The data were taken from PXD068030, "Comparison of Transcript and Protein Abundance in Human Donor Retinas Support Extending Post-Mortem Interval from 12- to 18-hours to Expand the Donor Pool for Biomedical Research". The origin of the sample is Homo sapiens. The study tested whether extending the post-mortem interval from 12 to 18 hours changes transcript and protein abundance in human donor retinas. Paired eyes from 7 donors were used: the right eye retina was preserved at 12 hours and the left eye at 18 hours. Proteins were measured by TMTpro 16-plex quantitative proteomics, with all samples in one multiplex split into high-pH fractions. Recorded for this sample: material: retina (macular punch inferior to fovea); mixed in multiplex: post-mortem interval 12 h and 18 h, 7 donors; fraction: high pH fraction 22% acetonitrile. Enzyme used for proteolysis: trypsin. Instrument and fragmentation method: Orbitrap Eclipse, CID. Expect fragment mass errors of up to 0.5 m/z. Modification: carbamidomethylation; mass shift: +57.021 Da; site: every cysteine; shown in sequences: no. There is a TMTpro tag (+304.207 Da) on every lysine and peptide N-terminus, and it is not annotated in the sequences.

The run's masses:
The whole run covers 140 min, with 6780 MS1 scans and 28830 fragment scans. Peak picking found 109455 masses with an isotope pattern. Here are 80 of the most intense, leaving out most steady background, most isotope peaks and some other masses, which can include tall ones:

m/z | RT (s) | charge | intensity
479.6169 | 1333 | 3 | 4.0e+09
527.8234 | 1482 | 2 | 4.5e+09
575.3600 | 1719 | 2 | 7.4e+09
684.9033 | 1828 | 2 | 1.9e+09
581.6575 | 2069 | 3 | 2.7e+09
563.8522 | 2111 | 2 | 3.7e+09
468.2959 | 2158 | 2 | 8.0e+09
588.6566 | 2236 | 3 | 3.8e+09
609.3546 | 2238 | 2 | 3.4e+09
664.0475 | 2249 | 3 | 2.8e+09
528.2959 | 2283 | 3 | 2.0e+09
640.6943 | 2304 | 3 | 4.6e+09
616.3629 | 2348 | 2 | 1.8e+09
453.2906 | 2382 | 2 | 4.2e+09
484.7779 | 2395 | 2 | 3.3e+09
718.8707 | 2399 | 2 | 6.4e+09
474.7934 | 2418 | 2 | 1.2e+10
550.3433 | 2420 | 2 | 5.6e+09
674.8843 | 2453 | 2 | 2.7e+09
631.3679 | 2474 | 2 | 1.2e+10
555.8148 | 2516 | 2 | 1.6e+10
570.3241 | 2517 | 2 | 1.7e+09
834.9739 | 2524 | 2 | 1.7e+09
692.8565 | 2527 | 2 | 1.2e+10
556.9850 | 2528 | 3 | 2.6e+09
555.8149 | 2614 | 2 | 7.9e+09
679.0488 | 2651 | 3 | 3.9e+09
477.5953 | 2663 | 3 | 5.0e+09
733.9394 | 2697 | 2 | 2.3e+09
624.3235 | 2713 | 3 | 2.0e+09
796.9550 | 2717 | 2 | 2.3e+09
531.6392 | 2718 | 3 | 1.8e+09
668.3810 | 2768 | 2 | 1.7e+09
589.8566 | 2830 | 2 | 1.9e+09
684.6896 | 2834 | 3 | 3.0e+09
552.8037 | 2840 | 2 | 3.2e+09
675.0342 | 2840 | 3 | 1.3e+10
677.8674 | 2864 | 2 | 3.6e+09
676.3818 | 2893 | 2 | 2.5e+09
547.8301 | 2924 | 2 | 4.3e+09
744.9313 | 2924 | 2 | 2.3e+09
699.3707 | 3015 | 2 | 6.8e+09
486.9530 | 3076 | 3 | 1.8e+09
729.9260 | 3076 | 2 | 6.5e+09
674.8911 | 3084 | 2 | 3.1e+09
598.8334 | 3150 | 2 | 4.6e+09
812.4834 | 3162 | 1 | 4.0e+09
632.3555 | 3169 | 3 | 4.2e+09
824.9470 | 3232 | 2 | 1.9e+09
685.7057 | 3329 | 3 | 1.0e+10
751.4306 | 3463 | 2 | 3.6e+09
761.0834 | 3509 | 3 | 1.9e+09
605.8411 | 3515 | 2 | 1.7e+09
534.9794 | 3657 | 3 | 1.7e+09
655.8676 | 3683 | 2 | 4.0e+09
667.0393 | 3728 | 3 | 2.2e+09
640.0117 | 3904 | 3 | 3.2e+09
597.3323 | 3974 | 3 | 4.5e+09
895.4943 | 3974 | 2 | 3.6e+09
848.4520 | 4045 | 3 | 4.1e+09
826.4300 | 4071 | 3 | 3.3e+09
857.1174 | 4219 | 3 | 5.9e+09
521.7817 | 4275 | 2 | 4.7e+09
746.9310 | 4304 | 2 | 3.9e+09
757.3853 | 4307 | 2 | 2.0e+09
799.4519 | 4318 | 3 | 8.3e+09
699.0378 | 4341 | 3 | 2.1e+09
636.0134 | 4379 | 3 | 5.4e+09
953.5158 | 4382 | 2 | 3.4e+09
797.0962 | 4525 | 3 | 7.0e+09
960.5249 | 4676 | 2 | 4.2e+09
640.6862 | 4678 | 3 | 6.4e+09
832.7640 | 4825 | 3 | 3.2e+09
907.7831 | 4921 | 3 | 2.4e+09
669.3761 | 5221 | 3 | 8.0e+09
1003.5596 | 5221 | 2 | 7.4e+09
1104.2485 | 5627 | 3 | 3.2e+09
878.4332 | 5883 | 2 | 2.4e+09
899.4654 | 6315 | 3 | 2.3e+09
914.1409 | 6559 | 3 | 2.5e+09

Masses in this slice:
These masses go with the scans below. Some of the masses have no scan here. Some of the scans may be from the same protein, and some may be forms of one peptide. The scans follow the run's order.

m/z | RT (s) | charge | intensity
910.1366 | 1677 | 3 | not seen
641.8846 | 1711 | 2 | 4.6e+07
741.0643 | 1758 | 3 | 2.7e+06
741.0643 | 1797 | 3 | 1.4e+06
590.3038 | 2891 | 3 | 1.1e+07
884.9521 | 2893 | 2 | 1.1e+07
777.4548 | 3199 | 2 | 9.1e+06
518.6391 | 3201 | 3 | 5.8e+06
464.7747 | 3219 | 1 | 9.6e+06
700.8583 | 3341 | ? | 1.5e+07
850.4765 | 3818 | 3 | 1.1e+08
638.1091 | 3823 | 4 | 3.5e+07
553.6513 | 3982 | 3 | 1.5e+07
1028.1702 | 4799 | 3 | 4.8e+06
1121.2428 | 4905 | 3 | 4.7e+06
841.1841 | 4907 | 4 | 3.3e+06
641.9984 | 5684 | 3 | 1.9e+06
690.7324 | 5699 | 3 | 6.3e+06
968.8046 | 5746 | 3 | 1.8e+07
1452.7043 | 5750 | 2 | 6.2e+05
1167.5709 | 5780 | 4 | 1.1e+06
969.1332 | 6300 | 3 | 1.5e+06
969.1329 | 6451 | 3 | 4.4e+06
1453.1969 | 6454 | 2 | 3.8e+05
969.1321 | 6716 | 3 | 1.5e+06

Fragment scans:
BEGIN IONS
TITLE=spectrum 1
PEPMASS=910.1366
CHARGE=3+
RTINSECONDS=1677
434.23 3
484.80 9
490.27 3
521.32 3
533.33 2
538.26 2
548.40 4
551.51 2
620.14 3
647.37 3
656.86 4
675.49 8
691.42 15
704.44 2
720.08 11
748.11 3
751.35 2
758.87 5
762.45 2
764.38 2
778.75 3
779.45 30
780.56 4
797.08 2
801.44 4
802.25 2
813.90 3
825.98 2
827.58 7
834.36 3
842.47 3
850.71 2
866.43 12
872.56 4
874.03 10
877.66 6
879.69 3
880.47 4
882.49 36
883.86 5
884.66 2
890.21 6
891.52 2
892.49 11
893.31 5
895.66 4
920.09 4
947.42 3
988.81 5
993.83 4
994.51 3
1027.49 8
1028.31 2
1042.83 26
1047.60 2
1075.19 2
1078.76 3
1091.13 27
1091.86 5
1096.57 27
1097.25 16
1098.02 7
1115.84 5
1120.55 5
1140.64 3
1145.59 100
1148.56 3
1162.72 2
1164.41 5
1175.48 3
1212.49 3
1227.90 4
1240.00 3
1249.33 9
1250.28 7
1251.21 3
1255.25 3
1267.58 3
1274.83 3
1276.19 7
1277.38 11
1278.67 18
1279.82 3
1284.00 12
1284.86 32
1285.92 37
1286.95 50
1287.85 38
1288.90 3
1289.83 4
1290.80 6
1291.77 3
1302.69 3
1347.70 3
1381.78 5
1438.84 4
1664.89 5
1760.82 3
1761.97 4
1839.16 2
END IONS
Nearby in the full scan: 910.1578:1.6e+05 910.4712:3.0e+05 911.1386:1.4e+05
Putative peptide: GQGQSQGQSQGPGSGDTYRPK
How sure: 99%
Source protein: C-Jun-amino-terminal kinase-interacting protein 1 (MAPK8IP1, Q9UQF2)
Assigned peaks:
1145.59 b9-NH3
882.49 y14-H2O++
1284.86 y9
1091.13 b19++
691.42 y10++
720.08 y11++
484.80 y5++
1027.49 y17++
675.49 b4
827.58 y13++
1290.80 b10
1381.78 y10
548.40 y2
1438.84 y11
920.09 y15++
1140.64 y7
1760.82 b16
1347.70 b11
1291.77 b10 13C
947.42 b7
490.27 b2
891.52 y14++
1162.72 b9
704.44 y3
762.45 b5

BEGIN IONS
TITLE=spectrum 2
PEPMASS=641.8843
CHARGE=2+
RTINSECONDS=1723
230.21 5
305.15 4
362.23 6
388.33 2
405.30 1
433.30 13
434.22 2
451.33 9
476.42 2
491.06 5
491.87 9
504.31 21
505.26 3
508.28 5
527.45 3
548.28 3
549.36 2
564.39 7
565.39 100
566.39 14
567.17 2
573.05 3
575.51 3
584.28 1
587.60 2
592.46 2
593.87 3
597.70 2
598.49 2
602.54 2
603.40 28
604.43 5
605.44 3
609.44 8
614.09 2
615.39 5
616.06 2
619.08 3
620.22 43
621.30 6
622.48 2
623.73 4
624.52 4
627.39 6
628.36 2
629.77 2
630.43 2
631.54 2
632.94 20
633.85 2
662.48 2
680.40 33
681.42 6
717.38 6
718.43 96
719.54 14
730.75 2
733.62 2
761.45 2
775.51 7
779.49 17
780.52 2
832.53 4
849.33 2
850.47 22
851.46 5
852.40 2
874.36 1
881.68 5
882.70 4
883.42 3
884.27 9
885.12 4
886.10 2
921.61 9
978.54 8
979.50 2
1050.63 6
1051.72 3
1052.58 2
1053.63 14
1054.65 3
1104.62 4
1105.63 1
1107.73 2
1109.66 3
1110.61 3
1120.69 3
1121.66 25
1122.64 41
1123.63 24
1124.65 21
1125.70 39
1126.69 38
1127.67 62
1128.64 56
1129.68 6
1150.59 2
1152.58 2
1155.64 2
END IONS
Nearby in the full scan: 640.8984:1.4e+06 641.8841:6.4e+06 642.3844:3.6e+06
Putative peptide: GAAVDGGK
How sure: 99%
Source protein: B-cell receptor-associated protein 31 (BCAP31, P51572)
Assigned peaks:
565.39 y3
718.43 b5
680.40 y4
603.40 b4
850.47 y6
504.31 b3
632.94 precursor-H2O++
779.49 y5
719.54 b5 13C
566.39 y3 13C
433.30 b2
451.33 y1
921.61 y7
775.51 b6
362.23 b1
681.42 y4 13C
604.43 b4 13C
508.28 y2
851.46 y6 13C
548.28 y3-NH3
505.26 b3 13C
780.52 y5 13C

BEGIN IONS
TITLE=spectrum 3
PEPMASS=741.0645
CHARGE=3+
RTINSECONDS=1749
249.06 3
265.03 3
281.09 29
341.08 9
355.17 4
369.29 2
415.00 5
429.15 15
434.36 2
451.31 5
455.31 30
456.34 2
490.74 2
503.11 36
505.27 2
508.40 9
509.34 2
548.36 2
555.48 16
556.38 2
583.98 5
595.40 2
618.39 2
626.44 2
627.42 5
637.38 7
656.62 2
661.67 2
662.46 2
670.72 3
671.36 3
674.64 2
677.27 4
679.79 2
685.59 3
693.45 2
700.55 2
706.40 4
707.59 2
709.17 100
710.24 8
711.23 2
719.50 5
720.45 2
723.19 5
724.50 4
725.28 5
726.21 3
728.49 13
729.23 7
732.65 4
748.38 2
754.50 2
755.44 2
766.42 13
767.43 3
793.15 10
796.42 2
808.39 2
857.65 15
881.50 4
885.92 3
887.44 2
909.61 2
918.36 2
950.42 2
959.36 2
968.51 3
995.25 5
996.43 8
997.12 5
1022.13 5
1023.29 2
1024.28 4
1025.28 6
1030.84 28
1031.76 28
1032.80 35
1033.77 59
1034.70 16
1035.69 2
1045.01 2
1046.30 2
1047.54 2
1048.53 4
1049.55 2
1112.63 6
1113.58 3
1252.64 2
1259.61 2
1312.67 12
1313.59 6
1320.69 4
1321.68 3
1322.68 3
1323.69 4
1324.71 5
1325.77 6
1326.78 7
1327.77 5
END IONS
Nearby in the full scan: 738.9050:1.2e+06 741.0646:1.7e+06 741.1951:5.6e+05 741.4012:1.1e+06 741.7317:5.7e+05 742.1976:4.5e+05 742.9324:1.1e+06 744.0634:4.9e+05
Putative peptide: KGN[Deamidated]AEGSSDEEGK
How sure: 98%
Source protein: Hepatoma-derived growth factor (HDGF, P51858)
Assigned peaks:
455.31 b3++
555.48 b5++
857.65 b11++
728.49 b9++
766.42 y4
1312.67 y10
793.15 b10++
508.40 y2
637.38 y3
1112.63 y8
1313.59 y10 13C
627.42 b7++
451.31 y1
583.98 b6++
881.50 y5
767.43 y4 13C
968.51 y6
885.92 b12++
1113.58 y8 13C
369.29 b1++
909.61 b3
509.34 y2 13C

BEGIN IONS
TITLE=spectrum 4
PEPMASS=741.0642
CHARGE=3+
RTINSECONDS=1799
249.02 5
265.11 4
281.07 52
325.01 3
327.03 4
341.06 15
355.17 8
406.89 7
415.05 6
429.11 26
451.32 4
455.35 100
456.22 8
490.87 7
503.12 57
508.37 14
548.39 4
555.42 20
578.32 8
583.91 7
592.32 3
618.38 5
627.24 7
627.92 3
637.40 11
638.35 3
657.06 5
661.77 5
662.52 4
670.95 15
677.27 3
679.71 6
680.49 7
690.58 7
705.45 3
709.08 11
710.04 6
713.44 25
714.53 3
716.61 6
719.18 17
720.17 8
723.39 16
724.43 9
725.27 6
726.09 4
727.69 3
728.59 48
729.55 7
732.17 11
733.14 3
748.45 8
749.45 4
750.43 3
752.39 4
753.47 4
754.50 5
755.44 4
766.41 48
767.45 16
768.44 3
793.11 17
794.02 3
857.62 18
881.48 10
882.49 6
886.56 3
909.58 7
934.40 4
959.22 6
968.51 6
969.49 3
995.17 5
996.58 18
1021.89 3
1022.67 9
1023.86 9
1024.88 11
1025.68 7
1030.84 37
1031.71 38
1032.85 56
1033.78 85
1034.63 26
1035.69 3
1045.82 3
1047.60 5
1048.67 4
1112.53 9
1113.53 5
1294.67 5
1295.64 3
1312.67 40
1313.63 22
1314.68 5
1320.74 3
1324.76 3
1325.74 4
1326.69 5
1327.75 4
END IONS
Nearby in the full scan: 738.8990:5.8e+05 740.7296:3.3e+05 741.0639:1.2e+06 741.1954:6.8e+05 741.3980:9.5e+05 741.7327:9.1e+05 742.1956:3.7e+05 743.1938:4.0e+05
Same precursor as scan 3. Recurring here: that scan's y1, y2, y3, y4, y5, y6, y8 and y10.
Putative peptide: KGN[Deamidated]AEGSSDEEGK
How sure: 98%
Source protein: Hepatoma-derived growth factor (HDGF, P51858)
Assigned peaks:
455.35 b3++
766.41 y4
728.59 b9++
1312.67 y10
1313.63 y10 13C
555.42 b5++
857.62 b11++
793.11 b10++
767.45 y4 13C
670.95 b8++
508.37 y2
637.40 y3
881.48 y5
1112.53 y8
748.45 y4-H2O
583.91 b6++
909.58 b3
882.49 y5 13C
968.51 y6
1113.53 y8 13C
657.06 y10++
451.32 y1
638.35 y3 13C
969.49 y6 13C

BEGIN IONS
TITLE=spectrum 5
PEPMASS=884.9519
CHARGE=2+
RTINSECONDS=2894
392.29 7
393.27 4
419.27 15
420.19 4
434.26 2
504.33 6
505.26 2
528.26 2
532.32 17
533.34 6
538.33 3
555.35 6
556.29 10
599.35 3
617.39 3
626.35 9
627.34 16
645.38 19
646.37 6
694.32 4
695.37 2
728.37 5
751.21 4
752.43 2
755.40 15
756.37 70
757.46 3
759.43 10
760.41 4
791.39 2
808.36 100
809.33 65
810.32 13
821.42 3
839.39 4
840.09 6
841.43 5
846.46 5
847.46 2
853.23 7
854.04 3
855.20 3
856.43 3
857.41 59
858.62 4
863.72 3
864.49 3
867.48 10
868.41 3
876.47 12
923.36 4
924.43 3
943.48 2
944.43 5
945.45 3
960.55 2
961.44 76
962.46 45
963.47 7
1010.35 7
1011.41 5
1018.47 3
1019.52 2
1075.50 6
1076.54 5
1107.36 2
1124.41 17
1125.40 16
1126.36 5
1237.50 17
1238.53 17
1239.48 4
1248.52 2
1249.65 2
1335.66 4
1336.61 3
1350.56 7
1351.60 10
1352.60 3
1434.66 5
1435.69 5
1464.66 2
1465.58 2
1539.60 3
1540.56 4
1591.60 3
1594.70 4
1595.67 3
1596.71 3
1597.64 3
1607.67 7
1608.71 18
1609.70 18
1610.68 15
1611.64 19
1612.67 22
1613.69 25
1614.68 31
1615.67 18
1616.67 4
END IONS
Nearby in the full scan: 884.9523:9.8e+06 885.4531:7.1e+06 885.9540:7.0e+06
Putative peptide: NIINSDGGPYVCR
How sure: 99%
Source protein: Neural cell adhesion molecule 2 (NCAM2, O15394)
Assigned peaks:
808.36 y7
961.44 b6
809.33 y7 13C
962.46 b6 13C
645.38 b3
532.32 b2
1124.41 y10
1237.50 y11
627.34 b3-H2O
419.27 b1
759.43 b4
1010.35 y9
1350.56 y12
1075.50 b8
646.37 b3 13C
504.33 a2
533.34 b2 13C
1011.41 y9 13C
846.46 b5
1435.69 b11 13C
944.43 b6-NH3
1434.66 b11
1076.54 b8 13C
760.41 b4 13C
1335.66 b10
694.32 y5
1594.70 b12
420.19 b1 13C
923.36 y8
1336.61 b10 13C
1595.67 b12 13C
1018.47 b7
945.45 b6-NH3 13C
617.39 a3
434.26 y3
791.39 y7-NH3
943.48 b6-H2O
695.37 y5 13C
847.46 b5 13C
1019.52 b7 13C

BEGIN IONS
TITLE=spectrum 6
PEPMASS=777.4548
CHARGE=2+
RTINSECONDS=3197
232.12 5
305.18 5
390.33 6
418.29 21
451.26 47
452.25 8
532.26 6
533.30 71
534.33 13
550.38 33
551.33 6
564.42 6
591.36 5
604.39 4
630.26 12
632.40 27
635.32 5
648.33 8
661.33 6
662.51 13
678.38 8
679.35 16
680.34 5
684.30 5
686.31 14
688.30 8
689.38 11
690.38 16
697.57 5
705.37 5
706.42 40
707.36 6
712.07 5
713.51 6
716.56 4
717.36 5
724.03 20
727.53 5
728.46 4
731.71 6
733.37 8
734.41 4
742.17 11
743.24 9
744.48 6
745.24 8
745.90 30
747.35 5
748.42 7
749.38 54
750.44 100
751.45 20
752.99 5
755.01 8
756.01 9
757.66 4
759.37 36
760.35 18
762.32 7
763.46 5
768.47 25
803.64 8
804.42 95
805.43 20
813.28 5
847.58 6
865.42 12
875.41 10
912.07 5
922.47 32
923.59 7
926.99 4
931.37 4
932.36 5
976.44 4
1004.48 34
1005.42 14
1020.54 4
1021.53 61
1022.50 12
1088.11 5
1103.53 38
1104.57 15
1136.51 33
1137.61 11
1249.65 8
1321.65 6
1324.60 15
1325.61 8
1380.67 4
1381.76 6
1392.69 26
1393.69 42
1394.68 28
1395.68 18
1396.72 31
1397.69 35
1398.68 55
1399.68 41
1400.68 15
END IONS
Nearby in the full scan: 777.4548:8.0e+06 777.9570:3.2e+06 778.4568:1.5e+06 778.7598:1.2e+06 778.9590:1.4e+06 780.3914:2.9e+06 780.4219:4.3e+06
Putative peptide: LDVGN[Deamidated]AEVK
How sure: 98%
Source protein: B-cell receptor-associated protein 31 (BCAP31, P51572)
Assigned peaks:
750.44 y4
804.42 b5
533.30 b2
1021.53 y7
451.26 y1
1103.53 b8
1004.48 b7
1136.51 y8
550.38 y2
922.47 y6
632.40 b3
768.47 precursor-H2O++
418.29 b1
805.43 b5 13C
751.45 y4 13C
679.35 y3
1104.57 b8 13C
1005.42 b7 13C
534.33 b2 13C
865.42 y5
1022.50 y7 13C
1137.61 y8 13C
689.38 b4
875.41 b6
452.25 y1 13C
733.37 y4-NH3
923.59 y6 13C
551.33 y2 13C
390.33 a1
532.26 y2-H2O
680.34 y3 13C
734.41 y4-NH3 13C
604.39 a3

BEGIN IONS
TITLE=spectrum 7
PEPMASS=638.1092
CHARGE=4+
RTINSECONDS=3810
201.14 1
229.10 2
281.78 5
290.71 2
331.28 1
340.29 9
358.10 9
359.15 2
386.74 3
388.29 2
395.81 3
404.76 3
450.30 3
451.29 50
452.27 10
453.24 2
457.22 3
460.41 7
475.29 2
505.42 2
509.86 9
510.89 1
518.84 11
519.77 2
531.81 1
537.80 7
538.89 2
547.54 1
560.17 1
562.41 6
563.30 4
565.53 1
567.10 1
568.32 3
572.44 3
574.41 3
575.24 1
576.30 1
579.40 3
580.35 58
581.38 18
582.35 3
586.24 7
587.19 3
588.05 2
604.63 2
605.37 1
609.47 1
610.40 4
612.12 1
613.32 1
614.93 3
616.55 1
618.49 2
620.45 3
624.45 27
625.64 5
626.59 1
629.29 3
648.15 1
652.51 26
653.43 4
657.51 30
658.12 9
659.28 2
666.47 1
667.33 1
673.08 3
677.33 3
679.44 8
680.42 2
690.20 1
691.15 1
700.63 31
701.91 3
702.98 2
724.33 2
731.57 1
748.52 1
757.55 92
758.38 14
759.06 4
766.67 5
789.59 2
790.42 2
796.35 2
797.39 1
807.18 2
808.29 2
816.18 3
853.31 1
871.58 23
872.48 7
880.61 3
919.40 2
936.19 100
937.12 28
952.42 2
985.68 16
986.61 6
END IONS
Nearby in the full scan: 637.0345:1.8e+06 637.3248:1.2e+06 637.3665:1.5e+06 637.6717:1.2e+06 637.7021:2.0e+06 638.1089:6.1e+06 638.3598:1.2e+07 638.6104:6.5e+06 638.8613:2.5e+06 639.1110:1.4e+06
Putative peptide: EAATLEVERPLPMEVEK
How sure: 99%
Source protein: Hepatoma-derived growth factor (HDGF, P51858)
Assigned peaks:
936.19 b14++
757.55 b11++
580.35 y2
451.29 y1
652.51 b9++
871.58 b13++ or y12-H2O++
581.38 y2 13C
985.68 b15++
518.84 y6++
452.27 y1 13C
509.86 b7++ or y6-H2O++
340.29 y3++
679.44 y3
562.41 y2-H2O
701.91 y9++
816.18 y11++
574.41 b8++
880.61 y12++
677.33 b4
680.42 y3 13C
919.40 b6

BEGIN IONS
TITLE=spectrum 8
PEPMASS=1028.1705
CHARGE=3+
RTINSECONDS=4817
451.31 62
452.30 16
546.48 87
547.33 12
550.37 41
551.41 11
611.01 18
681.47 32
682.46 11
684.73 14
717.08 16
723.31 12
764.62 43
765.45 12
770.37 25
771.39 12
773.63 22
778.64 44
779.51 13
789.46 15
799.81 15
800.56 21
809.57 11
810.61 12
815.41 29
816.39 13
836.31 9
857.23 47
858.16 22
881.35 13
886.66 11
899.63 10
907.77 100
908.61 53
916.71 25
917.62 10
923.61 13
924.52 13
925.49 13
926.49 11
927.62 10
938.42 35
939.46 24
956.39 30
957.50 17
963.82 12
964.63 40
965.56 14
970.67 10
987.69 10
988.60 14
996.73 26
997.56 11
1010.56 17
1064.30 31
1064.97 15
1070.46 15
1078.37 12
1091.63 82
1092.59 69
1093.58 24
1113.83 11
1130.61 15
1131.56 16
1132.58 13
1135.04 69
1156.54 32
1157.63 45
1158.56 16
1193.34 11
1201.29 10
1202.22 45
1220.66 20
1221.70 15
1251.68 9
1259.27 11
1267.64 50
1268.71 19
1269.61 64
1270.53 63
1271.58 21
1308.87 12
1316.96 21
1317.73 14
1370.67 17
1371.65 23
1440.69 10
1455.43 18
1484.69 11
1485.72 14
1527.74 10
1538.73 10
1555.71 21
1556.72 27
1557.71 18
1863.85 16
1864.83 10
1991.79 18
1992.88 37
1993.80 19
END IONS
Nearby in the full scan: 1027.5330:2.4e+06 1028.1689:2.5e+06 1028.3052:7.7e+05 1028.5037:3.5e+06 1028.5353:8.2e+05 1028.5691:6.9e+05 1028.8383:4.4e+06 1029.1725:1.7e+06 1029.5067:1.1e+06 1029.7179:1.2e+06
Putative peptide: none found

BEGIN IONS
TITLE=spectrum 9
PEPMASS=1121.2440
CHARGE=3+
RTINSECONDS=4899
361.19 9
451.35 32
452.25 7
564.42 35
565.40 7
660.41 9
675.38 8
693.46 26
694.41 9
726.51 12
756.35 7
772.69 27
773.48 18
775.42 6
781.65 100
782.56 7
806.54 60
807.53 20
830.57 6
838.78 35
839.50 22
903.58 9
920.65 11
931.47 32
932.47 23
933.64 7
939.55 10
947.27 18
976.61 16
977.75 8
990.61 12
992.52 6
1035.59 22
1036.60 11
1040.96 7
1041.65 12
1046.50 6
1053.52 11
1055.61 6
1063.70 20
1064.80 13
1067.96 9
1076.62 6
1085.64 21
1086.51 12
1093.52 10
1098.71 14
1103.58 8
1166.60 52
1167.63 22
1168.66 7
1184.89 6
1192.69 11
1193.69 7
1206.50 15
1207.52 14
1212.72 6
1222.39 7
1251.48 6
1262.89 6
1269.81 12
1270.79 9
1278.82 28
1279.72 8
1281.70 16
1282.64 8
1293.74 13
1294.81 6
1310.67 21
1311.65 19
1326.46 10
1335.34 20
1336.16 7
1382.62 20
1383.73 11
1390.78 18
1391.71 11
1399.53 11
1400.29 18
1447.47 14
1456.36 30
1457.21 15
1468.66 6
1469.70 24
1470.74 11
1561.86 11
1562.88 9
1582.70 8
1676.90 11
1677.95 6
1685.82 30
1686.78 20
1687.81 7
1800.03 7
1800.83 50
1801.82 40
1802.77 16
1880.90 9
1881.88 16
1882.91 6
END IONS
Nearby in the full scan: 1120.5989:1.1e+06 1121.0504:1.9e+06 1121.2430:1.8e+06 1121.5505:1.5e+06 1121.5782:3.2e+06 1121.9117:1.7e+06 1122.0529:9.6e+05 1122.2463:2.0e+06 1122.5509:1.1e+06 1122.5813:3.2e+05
Putative peptide: LEQYTNIDTSSEDPGNTESGILELK
How sure: 99%
Source protein: Cytoplasmic dynein 2 heavy chain 1 (DYNC2H1, Q8NCM8)
Assigned peaks:
781.65 y12++
806.54 y4
1166.60 b7
1800.83 b13
1801.82 b13 13C
564.42 y2
838.78 y13++
451.35 y1
1685.82 b12
1456.36 b24++
1278.82 b21++
693.46 y3
1469.70 b10
1035.59 b6-H2O
1167.63 b7 13C
1085.64 b17++
1382.62 b9
1686.78 b12 13C
1335.34 b22++ or y22-H2O++
807.53 y4 13C
1063.70 y7
1390.78 y10-NH3 or b23-H2O++
947.27 y15++
976.61 y6
1281.70 b8
1098.71 y18++
1293.74 y9
1064.80 y7 13C
1269.81 b21-H2O++
990.61 y16++
1470.74 b10 13C
1053.52 b6
1561.86 y12
1383.73 b9 13C
1036.60 b6-H2O 13C
1676.90 y13
1192.69 y8
939.55 b5
1880.90 b14-NH3
694.41 y3 13C
1562.88 y12 13C
903.58 y14++
675.38 b3
977.75 y6 13C
1282.64 b8 13C
452.25 y1 13C
565.40 y2 13C
1040.96 y17++
1262.89 y21++
1294.81 y9 13C
1076.62 b17-H2O++
1677.95 y13 13C

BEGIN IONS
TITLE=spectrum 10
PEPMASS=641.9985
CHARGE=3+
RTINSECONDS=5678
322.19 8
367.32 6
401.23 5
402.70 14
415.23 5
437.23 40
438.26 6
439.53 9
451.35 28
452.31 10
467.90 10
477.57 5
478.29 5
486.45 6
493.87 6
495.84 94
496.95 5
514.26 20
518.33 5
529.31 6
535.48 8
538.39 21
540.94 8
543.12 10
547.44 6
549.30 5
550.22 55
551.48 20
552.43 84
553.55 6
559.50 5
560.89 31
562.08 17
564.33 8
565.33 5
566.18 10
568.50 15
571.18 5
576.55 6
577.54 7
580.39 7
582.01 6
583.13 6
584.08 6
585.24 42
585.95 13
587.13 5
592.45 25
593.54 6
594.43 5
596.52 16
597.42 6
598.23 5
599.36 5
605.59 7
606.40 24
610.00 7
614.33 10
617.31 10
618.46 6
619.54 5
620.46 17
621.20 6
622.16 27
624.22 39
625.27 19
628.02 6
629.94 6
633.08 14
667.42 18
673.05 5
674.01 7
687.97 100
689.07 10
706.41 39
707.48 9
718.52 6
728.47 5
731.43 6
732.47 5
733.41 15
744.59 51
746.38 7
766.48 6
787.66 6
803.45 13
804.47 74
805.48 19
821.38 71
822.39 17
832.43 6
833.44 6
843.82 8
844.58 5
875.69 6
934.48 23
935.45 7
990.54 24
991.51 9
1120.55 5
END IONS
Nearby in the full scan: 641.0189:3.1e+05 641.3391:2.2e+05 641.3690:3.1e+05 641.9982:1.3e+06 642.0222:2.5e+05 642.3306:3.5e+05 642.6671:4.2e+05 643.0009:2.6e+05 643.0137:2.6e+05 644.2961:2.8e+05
Putative peptide: DAELAWIDGVLDM[Oxidation]R
How sure: 99%
Source protein: Cleavage and polyadenylation specificity factor subunit 2 (CPSF2, Q9P2I0)
Assigned peaks:
687.97 b10++
495.84 b6++
552.43 b7++
804.47 b5
821.38 y7
550.22 y4
744.59 b11++
437.23 y3
706.41 y6
560.89 y9++
990.54 b6
934.48 y8
805.48 b5 13C
822.39 y7 13C
620.46 b3
596.52 y10++
733.41 b4
467.90 y8++
707.48 y6 13C
991.51 b6 13C
322.19 y2
935.45 y8 13C
438.26 y3 13C
1120.55 y9

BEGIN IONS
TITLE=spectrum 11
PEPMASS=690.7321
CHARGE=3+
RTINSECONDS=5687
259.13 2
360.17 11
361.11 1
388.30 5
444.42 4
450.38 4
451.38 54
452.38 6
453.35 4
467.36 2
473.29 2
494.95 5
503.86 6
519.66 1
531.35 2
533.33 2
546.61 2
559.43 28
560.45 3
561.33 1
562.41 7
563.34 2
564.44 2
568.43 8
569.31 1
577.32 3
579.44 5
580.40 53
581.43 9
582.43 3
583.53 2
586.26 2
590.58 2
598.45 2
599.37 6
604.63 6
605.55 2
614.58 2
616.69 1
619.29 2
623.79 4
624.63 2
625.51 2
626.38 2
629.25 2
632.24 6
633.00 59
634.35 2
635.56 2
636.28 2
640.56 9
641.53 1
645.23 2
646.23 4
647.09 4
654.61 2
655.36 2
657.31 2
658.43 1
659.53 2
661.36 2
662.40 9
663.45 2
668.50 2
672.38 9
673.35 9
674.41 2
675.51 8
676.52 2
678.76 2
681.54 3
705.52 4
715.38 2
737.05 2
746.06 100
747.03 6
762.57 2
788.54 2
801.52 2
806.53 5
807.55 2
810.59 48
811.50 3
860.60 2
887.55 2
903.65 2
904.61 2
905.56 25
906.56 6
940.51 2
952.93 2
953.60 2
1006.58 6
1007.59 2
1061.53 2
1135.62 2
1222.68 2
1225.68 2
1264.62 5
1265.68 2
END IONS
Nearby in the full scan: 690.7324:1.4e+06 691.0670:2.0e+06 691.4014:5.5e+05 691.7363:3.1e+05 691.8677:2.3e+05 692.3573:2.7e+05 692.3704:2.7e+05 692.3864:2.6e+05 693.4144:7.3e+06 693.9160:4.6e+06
Putative peptide: unassigned

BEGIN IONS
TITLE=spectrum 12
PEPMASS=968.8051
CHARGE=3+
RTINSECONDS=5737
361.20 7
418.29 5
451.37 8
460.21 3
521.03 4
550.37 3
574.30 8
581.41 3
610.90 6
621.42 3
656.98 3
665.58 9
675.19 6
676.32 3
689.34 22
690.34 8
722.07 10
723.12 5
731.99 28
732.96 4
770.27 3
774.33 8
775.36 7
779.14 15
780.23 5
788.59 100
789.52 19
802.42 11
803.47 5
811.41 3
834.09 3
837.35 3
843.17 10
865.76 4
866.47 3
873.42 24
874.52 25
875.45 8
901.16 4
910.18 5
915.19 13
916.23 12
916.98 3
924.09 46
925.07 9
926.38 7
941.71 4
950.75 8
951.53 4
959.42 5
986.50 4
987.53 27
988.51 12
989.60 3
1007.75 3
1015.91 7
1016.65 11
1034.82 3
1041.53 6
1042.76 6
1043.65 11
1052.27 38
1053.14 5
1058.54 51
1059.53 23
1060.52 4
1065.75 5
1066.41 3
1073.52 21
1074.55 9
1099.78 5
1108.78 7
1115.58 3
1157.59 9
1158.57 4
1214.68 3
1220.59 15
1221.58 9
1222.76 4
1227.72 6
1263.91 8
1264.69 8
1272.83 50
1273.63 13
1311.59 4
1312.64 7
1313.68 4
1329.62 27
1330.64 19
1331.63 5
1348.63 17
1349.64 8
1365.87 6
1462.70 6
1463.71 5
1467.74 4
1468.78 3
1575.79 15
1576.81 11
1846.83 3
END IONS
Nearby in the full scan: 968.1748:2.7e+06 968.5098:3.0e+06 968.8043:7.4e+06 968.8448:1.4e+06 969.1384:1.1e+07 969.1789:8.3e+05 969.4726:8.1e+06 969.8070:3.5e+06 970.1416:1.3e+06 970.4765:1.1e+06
Putative peptide: IYDDDFFQNLDGVANALDNVDAR
How sure: 99%
Source protein: Ubiquitin-like modifier-activating enzyme 1 (UBA1, P22314)
Assigned peaks:
788.59 b10++
1058.54 y10
1272.83 b20++
924.09 b13++
1052.27 b16++
731.99 b9++
987.53 y9
1329.62 y13
874.52 b12++
873.42 y8
1059.53 y10 13C
689.34 y6
1073.52 b6
1348.63 b8
779.14 y15++
1220.59 b7
1575.79 b10
915.19 b13-H2O++
988.51 y9 13C
1576.81 b10 13C
802.42 y7
1016.65 b15++
722.07 y14++
843.17 y16++
665.58 y13++
1157.59 y11
1221.58 b7 13C
1074.55 b6 13C
1349.64 b8 13C
950.75 b14-H2O++
690.34 y6 13C
574.30 y5
361.20 y3
926.38 b5
1312.64 y13-NH3
1462.70 b9
1041.53 y10-NH3
803.47 y7 13C
1463.71 b9 13C
418.29 b1
1311.59 y13-H2O
1313.68 y13-NH3 13C
1158.57 y11 13C
1214.68 y12
581.41 b2
460.21 y4
811.41 b4
1846.83 b13

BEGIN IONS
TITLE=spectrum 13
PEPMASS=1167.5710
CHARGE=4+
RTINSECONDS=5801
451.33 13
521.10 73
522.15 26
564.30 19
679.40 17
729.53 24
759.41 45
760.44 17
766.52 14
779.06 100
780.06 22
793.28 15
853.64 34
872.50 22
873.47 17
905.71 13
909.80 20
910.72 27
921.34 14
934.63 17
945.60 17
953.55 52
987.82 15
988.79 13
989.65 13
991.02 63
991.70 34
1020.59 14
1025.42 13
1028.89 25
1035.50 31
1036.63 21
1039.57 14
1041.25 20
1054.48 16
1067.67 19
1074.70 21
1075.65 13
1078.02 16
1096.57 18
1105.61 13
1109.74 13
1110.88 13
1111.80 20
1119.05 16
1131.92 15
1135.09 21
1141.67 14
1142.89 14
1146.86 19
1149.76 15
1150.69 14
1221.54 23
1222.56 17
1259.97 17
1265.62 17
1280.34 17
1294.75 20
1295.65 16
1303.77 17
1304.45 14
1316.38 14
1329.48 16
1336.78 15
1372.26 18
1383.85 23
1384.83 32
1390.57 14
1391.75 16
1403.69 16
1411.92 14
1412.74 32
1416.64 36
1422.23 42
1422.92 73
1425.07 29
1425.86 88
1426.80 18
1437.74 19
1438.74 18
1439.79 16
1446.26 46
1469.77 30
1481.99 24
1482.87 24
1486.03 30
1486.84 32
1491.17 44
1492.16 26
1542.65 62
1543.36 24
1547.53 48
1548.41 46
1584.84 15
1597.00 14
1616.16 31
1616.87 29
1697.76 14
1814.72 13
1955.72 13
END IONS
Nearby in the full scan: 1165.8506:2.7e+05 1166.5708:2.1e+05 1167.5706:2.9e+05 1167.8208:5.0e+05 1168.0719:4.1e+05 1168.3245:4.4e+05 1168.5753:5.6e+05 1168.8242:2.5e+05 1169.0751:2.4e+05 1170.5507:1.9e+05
Putative peptide: ISPETLEQDGTVMLPDCHTEGQNILFTDGEYINQIAASR
How sure: 90%
Source protein: E3 ubiquitin-protein ligase MYCBP2 (MYCBP2, O75592)
Assigned peaks:
1542.65 b25++
1547.53 y27++
759.41 y7
1616.16 b26++
1035.50 y9
1486.03 b24++
1425.07 y25++
1481.99 y26++
1221.54 y11
872.50 y8
1074.70 b7
1036.63 y9 13C
1437.74 y13
1372.26 b22++
1438.74 y13 13C
945.60 b6
1222.56 y11 13C
760.44 y7 13C
1584.84 y14
1336.78 y12
1697.76 y15
1597.00 y28++
1075.65 b7 13C

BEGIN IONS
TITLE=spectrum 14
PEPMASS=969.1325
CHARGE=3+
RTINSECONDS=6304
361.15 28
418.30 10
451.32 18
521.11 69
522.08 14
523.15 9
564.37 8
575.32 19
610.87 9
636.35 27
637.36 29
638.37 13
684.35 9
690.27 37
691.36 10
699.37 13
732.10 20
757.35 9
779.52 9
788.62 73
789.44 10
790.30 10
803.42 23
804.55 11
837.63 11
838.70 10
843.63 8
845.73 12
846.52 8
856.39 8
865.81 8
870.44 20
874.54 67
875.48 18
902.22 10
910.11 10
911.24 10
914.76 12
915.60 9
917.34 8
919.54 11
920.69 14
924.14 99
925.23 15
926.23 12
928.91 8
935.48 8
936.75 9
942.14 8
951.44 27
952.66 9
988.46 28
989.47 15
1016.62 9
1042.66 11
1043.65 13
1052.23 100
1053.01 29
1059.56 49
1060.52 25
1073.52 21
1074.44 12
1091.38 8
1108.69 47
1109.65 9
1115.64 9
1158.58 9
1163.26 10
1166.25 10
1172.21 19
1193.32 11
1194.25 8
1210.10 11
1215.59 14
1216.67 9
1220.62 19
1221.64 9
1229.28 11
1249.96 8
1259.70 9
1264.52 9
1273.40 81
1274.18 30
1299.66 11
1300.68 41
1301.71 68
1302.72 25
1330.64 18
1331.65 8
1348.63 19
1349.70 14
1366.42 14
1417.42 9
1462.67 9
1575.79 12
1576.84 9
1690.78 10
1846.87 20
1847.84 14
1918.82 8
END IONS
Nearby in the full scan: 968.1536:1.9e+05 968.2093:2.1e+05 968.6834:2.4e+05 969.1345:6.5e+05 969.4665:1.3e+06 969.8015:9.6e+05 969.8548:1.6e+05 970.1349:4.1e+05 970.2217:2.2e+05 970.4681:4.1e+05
Compared with scan 12, the neutral mass is about 0.98 Da heavier. Recurring here: that scan's b10++, b13, b13++, b15++, b16++, y3, y15++ and y16++.
Putative peptide: IYDDDFFQNLDGVANALDN[Deamidated]VDAR
How sure: 90%
Source protein: Ubiquitin-like modifier-activating enzyme 1 (UBA1, P22314)
Assigned peaks:
1052.23 b16++
924.14 b13++
1273.40 b20++
788.62 b10++
874.54 b12++ or y8
1059.56 y10
1108.69 b17++
690.27 y6
361.15 y3
988.46 y9
1060.52 y10 13C
803.42 y7
1073.52 b6
1846.87 b13
1220.62 b7
575.32 y5
1348.63 b8
989.47 y9 13C
1366.42 b22++
1847.84 b13 13C
1215.59 y12
1349.70 b8 13C
1074.44 b6 13C
1575.79 b10
804.55 y7 13C
1166.25 b18++
1163.26 y21++
691.36 y6 13C
418.30 b1
1690.78 b11
1158.58 y11
1216.67 y12 13C
779.52 y15++
1016.62 b15++
1221.64 b7 13C
1576.84 b10 13C
1462.67 b9
843.63 y16++
856.39 y8-H2O
564.37 b2-NH3

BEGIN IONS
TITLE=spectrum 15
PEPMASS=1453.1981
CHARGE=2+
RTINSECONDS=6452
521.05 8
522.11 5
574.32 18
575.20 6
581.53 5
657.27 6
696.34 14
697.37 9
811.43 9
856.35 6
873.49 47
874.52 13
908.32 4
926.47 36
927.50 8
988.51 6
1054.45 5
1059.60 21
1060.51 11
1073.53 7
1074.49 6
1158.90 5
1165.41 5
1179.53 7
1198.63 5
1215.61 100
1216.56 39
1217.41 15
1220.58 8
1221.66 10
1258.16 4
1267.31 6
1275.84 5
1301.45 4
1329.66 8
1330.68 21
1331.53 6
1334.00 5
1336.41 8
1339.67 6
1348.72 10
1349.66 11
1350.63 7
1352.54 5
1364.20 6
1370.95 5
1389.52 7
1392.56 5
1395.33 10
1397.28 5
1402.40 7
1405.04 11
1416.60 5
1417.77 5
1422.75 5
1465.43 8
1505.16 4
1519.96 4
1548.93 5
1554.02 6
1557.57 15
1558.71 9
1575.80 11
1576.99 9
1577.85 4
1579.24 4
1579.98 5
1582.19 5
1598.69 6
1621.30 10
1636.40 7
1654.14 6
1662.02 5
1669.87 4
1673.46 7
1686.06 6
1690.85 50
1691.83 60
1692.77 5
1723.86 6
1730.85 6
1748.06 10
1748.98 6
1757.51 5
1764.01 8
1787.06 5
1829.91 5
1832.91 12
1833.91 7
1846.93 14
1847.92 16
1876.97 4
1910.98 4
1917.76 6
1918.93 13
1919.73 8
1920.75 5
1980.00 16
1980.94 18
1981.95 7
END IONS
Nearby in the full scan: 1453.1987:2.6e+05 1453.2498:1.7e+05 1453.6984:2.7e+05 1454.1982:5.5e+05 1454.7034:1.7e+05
Same neutral mass as scan 14, in a different charge state, but 2 min later. A modification may sit on another residue here, which would move the fragments between the two sites. Recurring here: that scan's b7, b8, b10, b11, b13, y9, y10 and y12.
Putative peptide: IYDDDFFQNLDGVAN[Deamidated]ALDNVDAR
How sure: 85%
Competing matches: IYDDDFFQNLDGVANALDN[Deamidated]VDAR (10%)
Too few site-determining ions to place the modification firmly.
Source protein: Ubiquitin-like modifier-activating enzyme 1 (UBA1, P22314)
Assigned peaks (top candidate):
1215.61 y12
1691.83 b11 13C
1690.85 b11
873.49 y8
1216.56 y12 13C
926.47 b5
1330.68 y13 or b8-H2O
1059.60 y10
1980.94 y18 13C
574.32 y5
1980.00 y18
1847.92 b13 13C
696.34 b3
1846.93 b13
874.52 y8 13C
1832.91 y17
1575.80 b10
1060.51 y10 13C
1348.72 b8
1576.99 b10 13C
811.43 b4
1220.58 b7
927.50 b5 13C
1073.53 b6
1833.91 y17 13C
575.20 y5 13C
988.51 y9
1730.85 b12-NH3
1198.63 y12-NH3
1829.91 b13-NH3
581.53 b2

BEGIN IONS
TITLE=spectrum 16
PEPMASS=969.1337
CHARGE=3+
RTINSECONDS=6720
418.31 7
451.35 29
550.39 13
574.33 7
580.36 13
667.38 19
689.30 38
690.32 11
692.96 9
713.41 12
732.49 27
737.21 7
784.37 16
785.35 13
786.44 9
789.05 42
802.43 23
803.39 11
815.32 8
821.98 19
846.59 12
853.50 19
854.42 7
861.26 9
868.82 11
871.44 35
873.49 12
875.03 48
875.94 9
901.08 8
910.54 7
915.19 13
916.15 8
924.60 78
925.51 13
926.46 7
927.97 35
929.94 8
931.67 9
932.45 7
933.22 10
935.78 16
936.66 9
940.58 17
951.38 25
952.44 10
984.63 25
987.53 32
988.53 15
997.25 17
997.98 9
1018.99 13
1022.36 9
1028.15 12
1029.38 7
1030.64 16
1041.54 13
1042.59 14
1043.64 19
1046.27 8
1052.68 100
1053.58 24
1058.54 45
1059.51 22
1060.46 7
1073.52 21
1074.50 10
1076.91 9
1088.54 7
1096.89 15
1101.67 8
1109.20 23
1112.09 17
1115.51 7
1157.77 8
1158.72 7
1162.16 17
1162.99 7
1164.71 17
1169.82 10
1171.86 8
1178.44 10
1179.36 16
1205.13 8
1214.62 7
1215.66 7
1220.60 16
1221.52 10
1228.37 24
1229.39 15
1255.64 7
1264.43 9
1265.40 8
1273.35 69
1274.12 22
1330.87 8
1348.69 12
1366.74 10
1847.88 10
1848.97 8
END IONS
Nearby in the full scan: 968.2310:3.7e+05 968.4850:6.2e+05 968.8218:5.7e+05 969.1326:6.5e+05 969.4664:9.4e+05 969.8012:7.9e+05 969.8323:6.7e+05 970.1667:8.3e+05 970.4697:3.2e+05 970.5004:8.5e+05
Same neutral mass as scan 15, at another charge, but 4 min later. A modification may sit on another residue here, which would move the fragments between the two sites. Shared peaks include that scan's b5, b6, b7, b8, y5 and y8.
Putative peptide: IYDDDFFQN[Deamidated]LDGVANALDNVDAR
How sure: 85%
Source protein: Ubiquitin-like modifier-activating enzyme 1 (UBA1, P22314)
Assigned peaks:
1052.68 b16++
924.60 b13++
1273.35 b20++
875.03 b12++
1058.54 y10
789.05 b10++
689.30 y6
987.53 y9
1109.20 b17++
802.43 y7
1059.51 y10 13C
1073.52 b6
1043.64 b16-H2O++
1220.60 b7
784.37 y7-H2O
988.53 y9 13C
1041.54 y10-NH3
1348.69 b8
846.59 b11++
873.49 y8
803.39 y7 13C
690.32 y6 13C
1074.50 b6 13C
1847.88 b13
1221.52 b7 13C
1157.77 b18-H2O++ or y11
1848.97 b13 13C
1330.87 b21++
574.33 y5
926.46 b5
418.31 b1
1214.62 y12
1215.66 y12 13C

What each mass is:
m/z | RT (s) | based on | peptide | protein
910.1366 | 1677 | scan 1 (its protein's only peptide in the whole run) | GQGQSQGQSQGPGSGDTYRPK | MAPK8IP1 (rests on one peptide)
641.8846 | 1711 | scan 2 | GAAVDGGK | BCAP31
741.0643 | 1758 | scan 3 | KGN[Deamidated]AEGSSDEEGK | HDGF
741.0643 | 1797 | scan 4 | KGN[Deamidated]AEGSSDEEGK | HDGF
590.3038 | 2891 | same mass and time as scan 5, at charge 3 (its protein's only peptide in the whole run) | NIINSDGGPYVCR | NCAM2 (rests on one peptide)
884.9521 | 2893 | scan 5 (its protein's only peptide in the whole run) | NIINSDGGPYVCR | NCAM2 (rests on one peptide)
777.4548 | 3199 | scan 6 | LDVGN[Deamidated]AEVK | BCAP31
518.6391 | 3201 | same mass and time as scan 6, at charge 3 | LDVGN[Deamidated]AEVK | BCAP31
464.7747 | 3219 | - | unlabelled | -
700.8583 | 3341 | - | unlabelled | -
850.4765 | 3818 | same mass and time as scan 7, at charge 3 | EAATLEVERPLPMEVEK | HDGF
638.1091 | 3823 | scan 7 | EAATLEVERPLPMEVEK | HDGF
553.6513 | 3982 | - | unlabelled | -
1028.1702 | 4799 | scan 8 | unlabelled | -
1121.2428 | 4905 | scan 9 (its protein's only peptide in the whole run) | LEQYTNIDTSSEDPGNTESGILELK | DYNC2H1 (rests on one peptide)
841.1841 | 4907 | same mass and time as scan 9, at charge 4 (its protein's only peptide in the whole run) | LEQYTNIDTSSEDPGNTESGILELK | DYNC2H1 (rests on one peptide)
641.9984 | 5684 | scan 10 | DAELAWIDGVLDM[Oxidation]R | CPSF2
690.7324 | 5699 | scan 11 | unlabelled | -
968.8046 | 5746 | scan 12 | IYDDDFFQNLDGVANALDNVDAR | UBA1
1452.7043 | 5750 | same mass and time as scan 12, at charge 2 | IYDDDFFQNLDGVANALDNVDAR | UBA1
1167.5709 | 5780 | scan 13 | ISPETLEQDGTVMLPDCHTEGQNILFTDGEYINQIAASR | MYCBP2
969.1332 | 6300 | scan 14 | IYDDDFFQNLDGVANALDN[Deamidated]VDAR | UBA1
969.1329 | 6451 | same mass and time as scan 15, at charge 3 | IYDDDFFQNLDGVAN[Deamidated]ALDNVDAR (site uncertain) | UBA1
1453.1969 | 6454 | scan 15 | IYDDDFFQNLDGVAN[Deamidated]ALDNVDAR (site uncertain) | UBA1
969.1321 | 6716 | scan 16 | IYDDDFFQN[Deamidated]LDGVANALDNVDAR | UBA1

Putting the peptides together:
- Scans 2 and 6: 2 peptides of B-cell receptor-associated protein 31 (BCAP31, P51572). These scans cover residues 160-176 of its 246 residues.
- Scans 3, 4 and 7: 2 peptides of Hepatoma-derived growth factor (HDGF, P51858). These scans cover residues 126-138 and 181-197 of its 240 residues.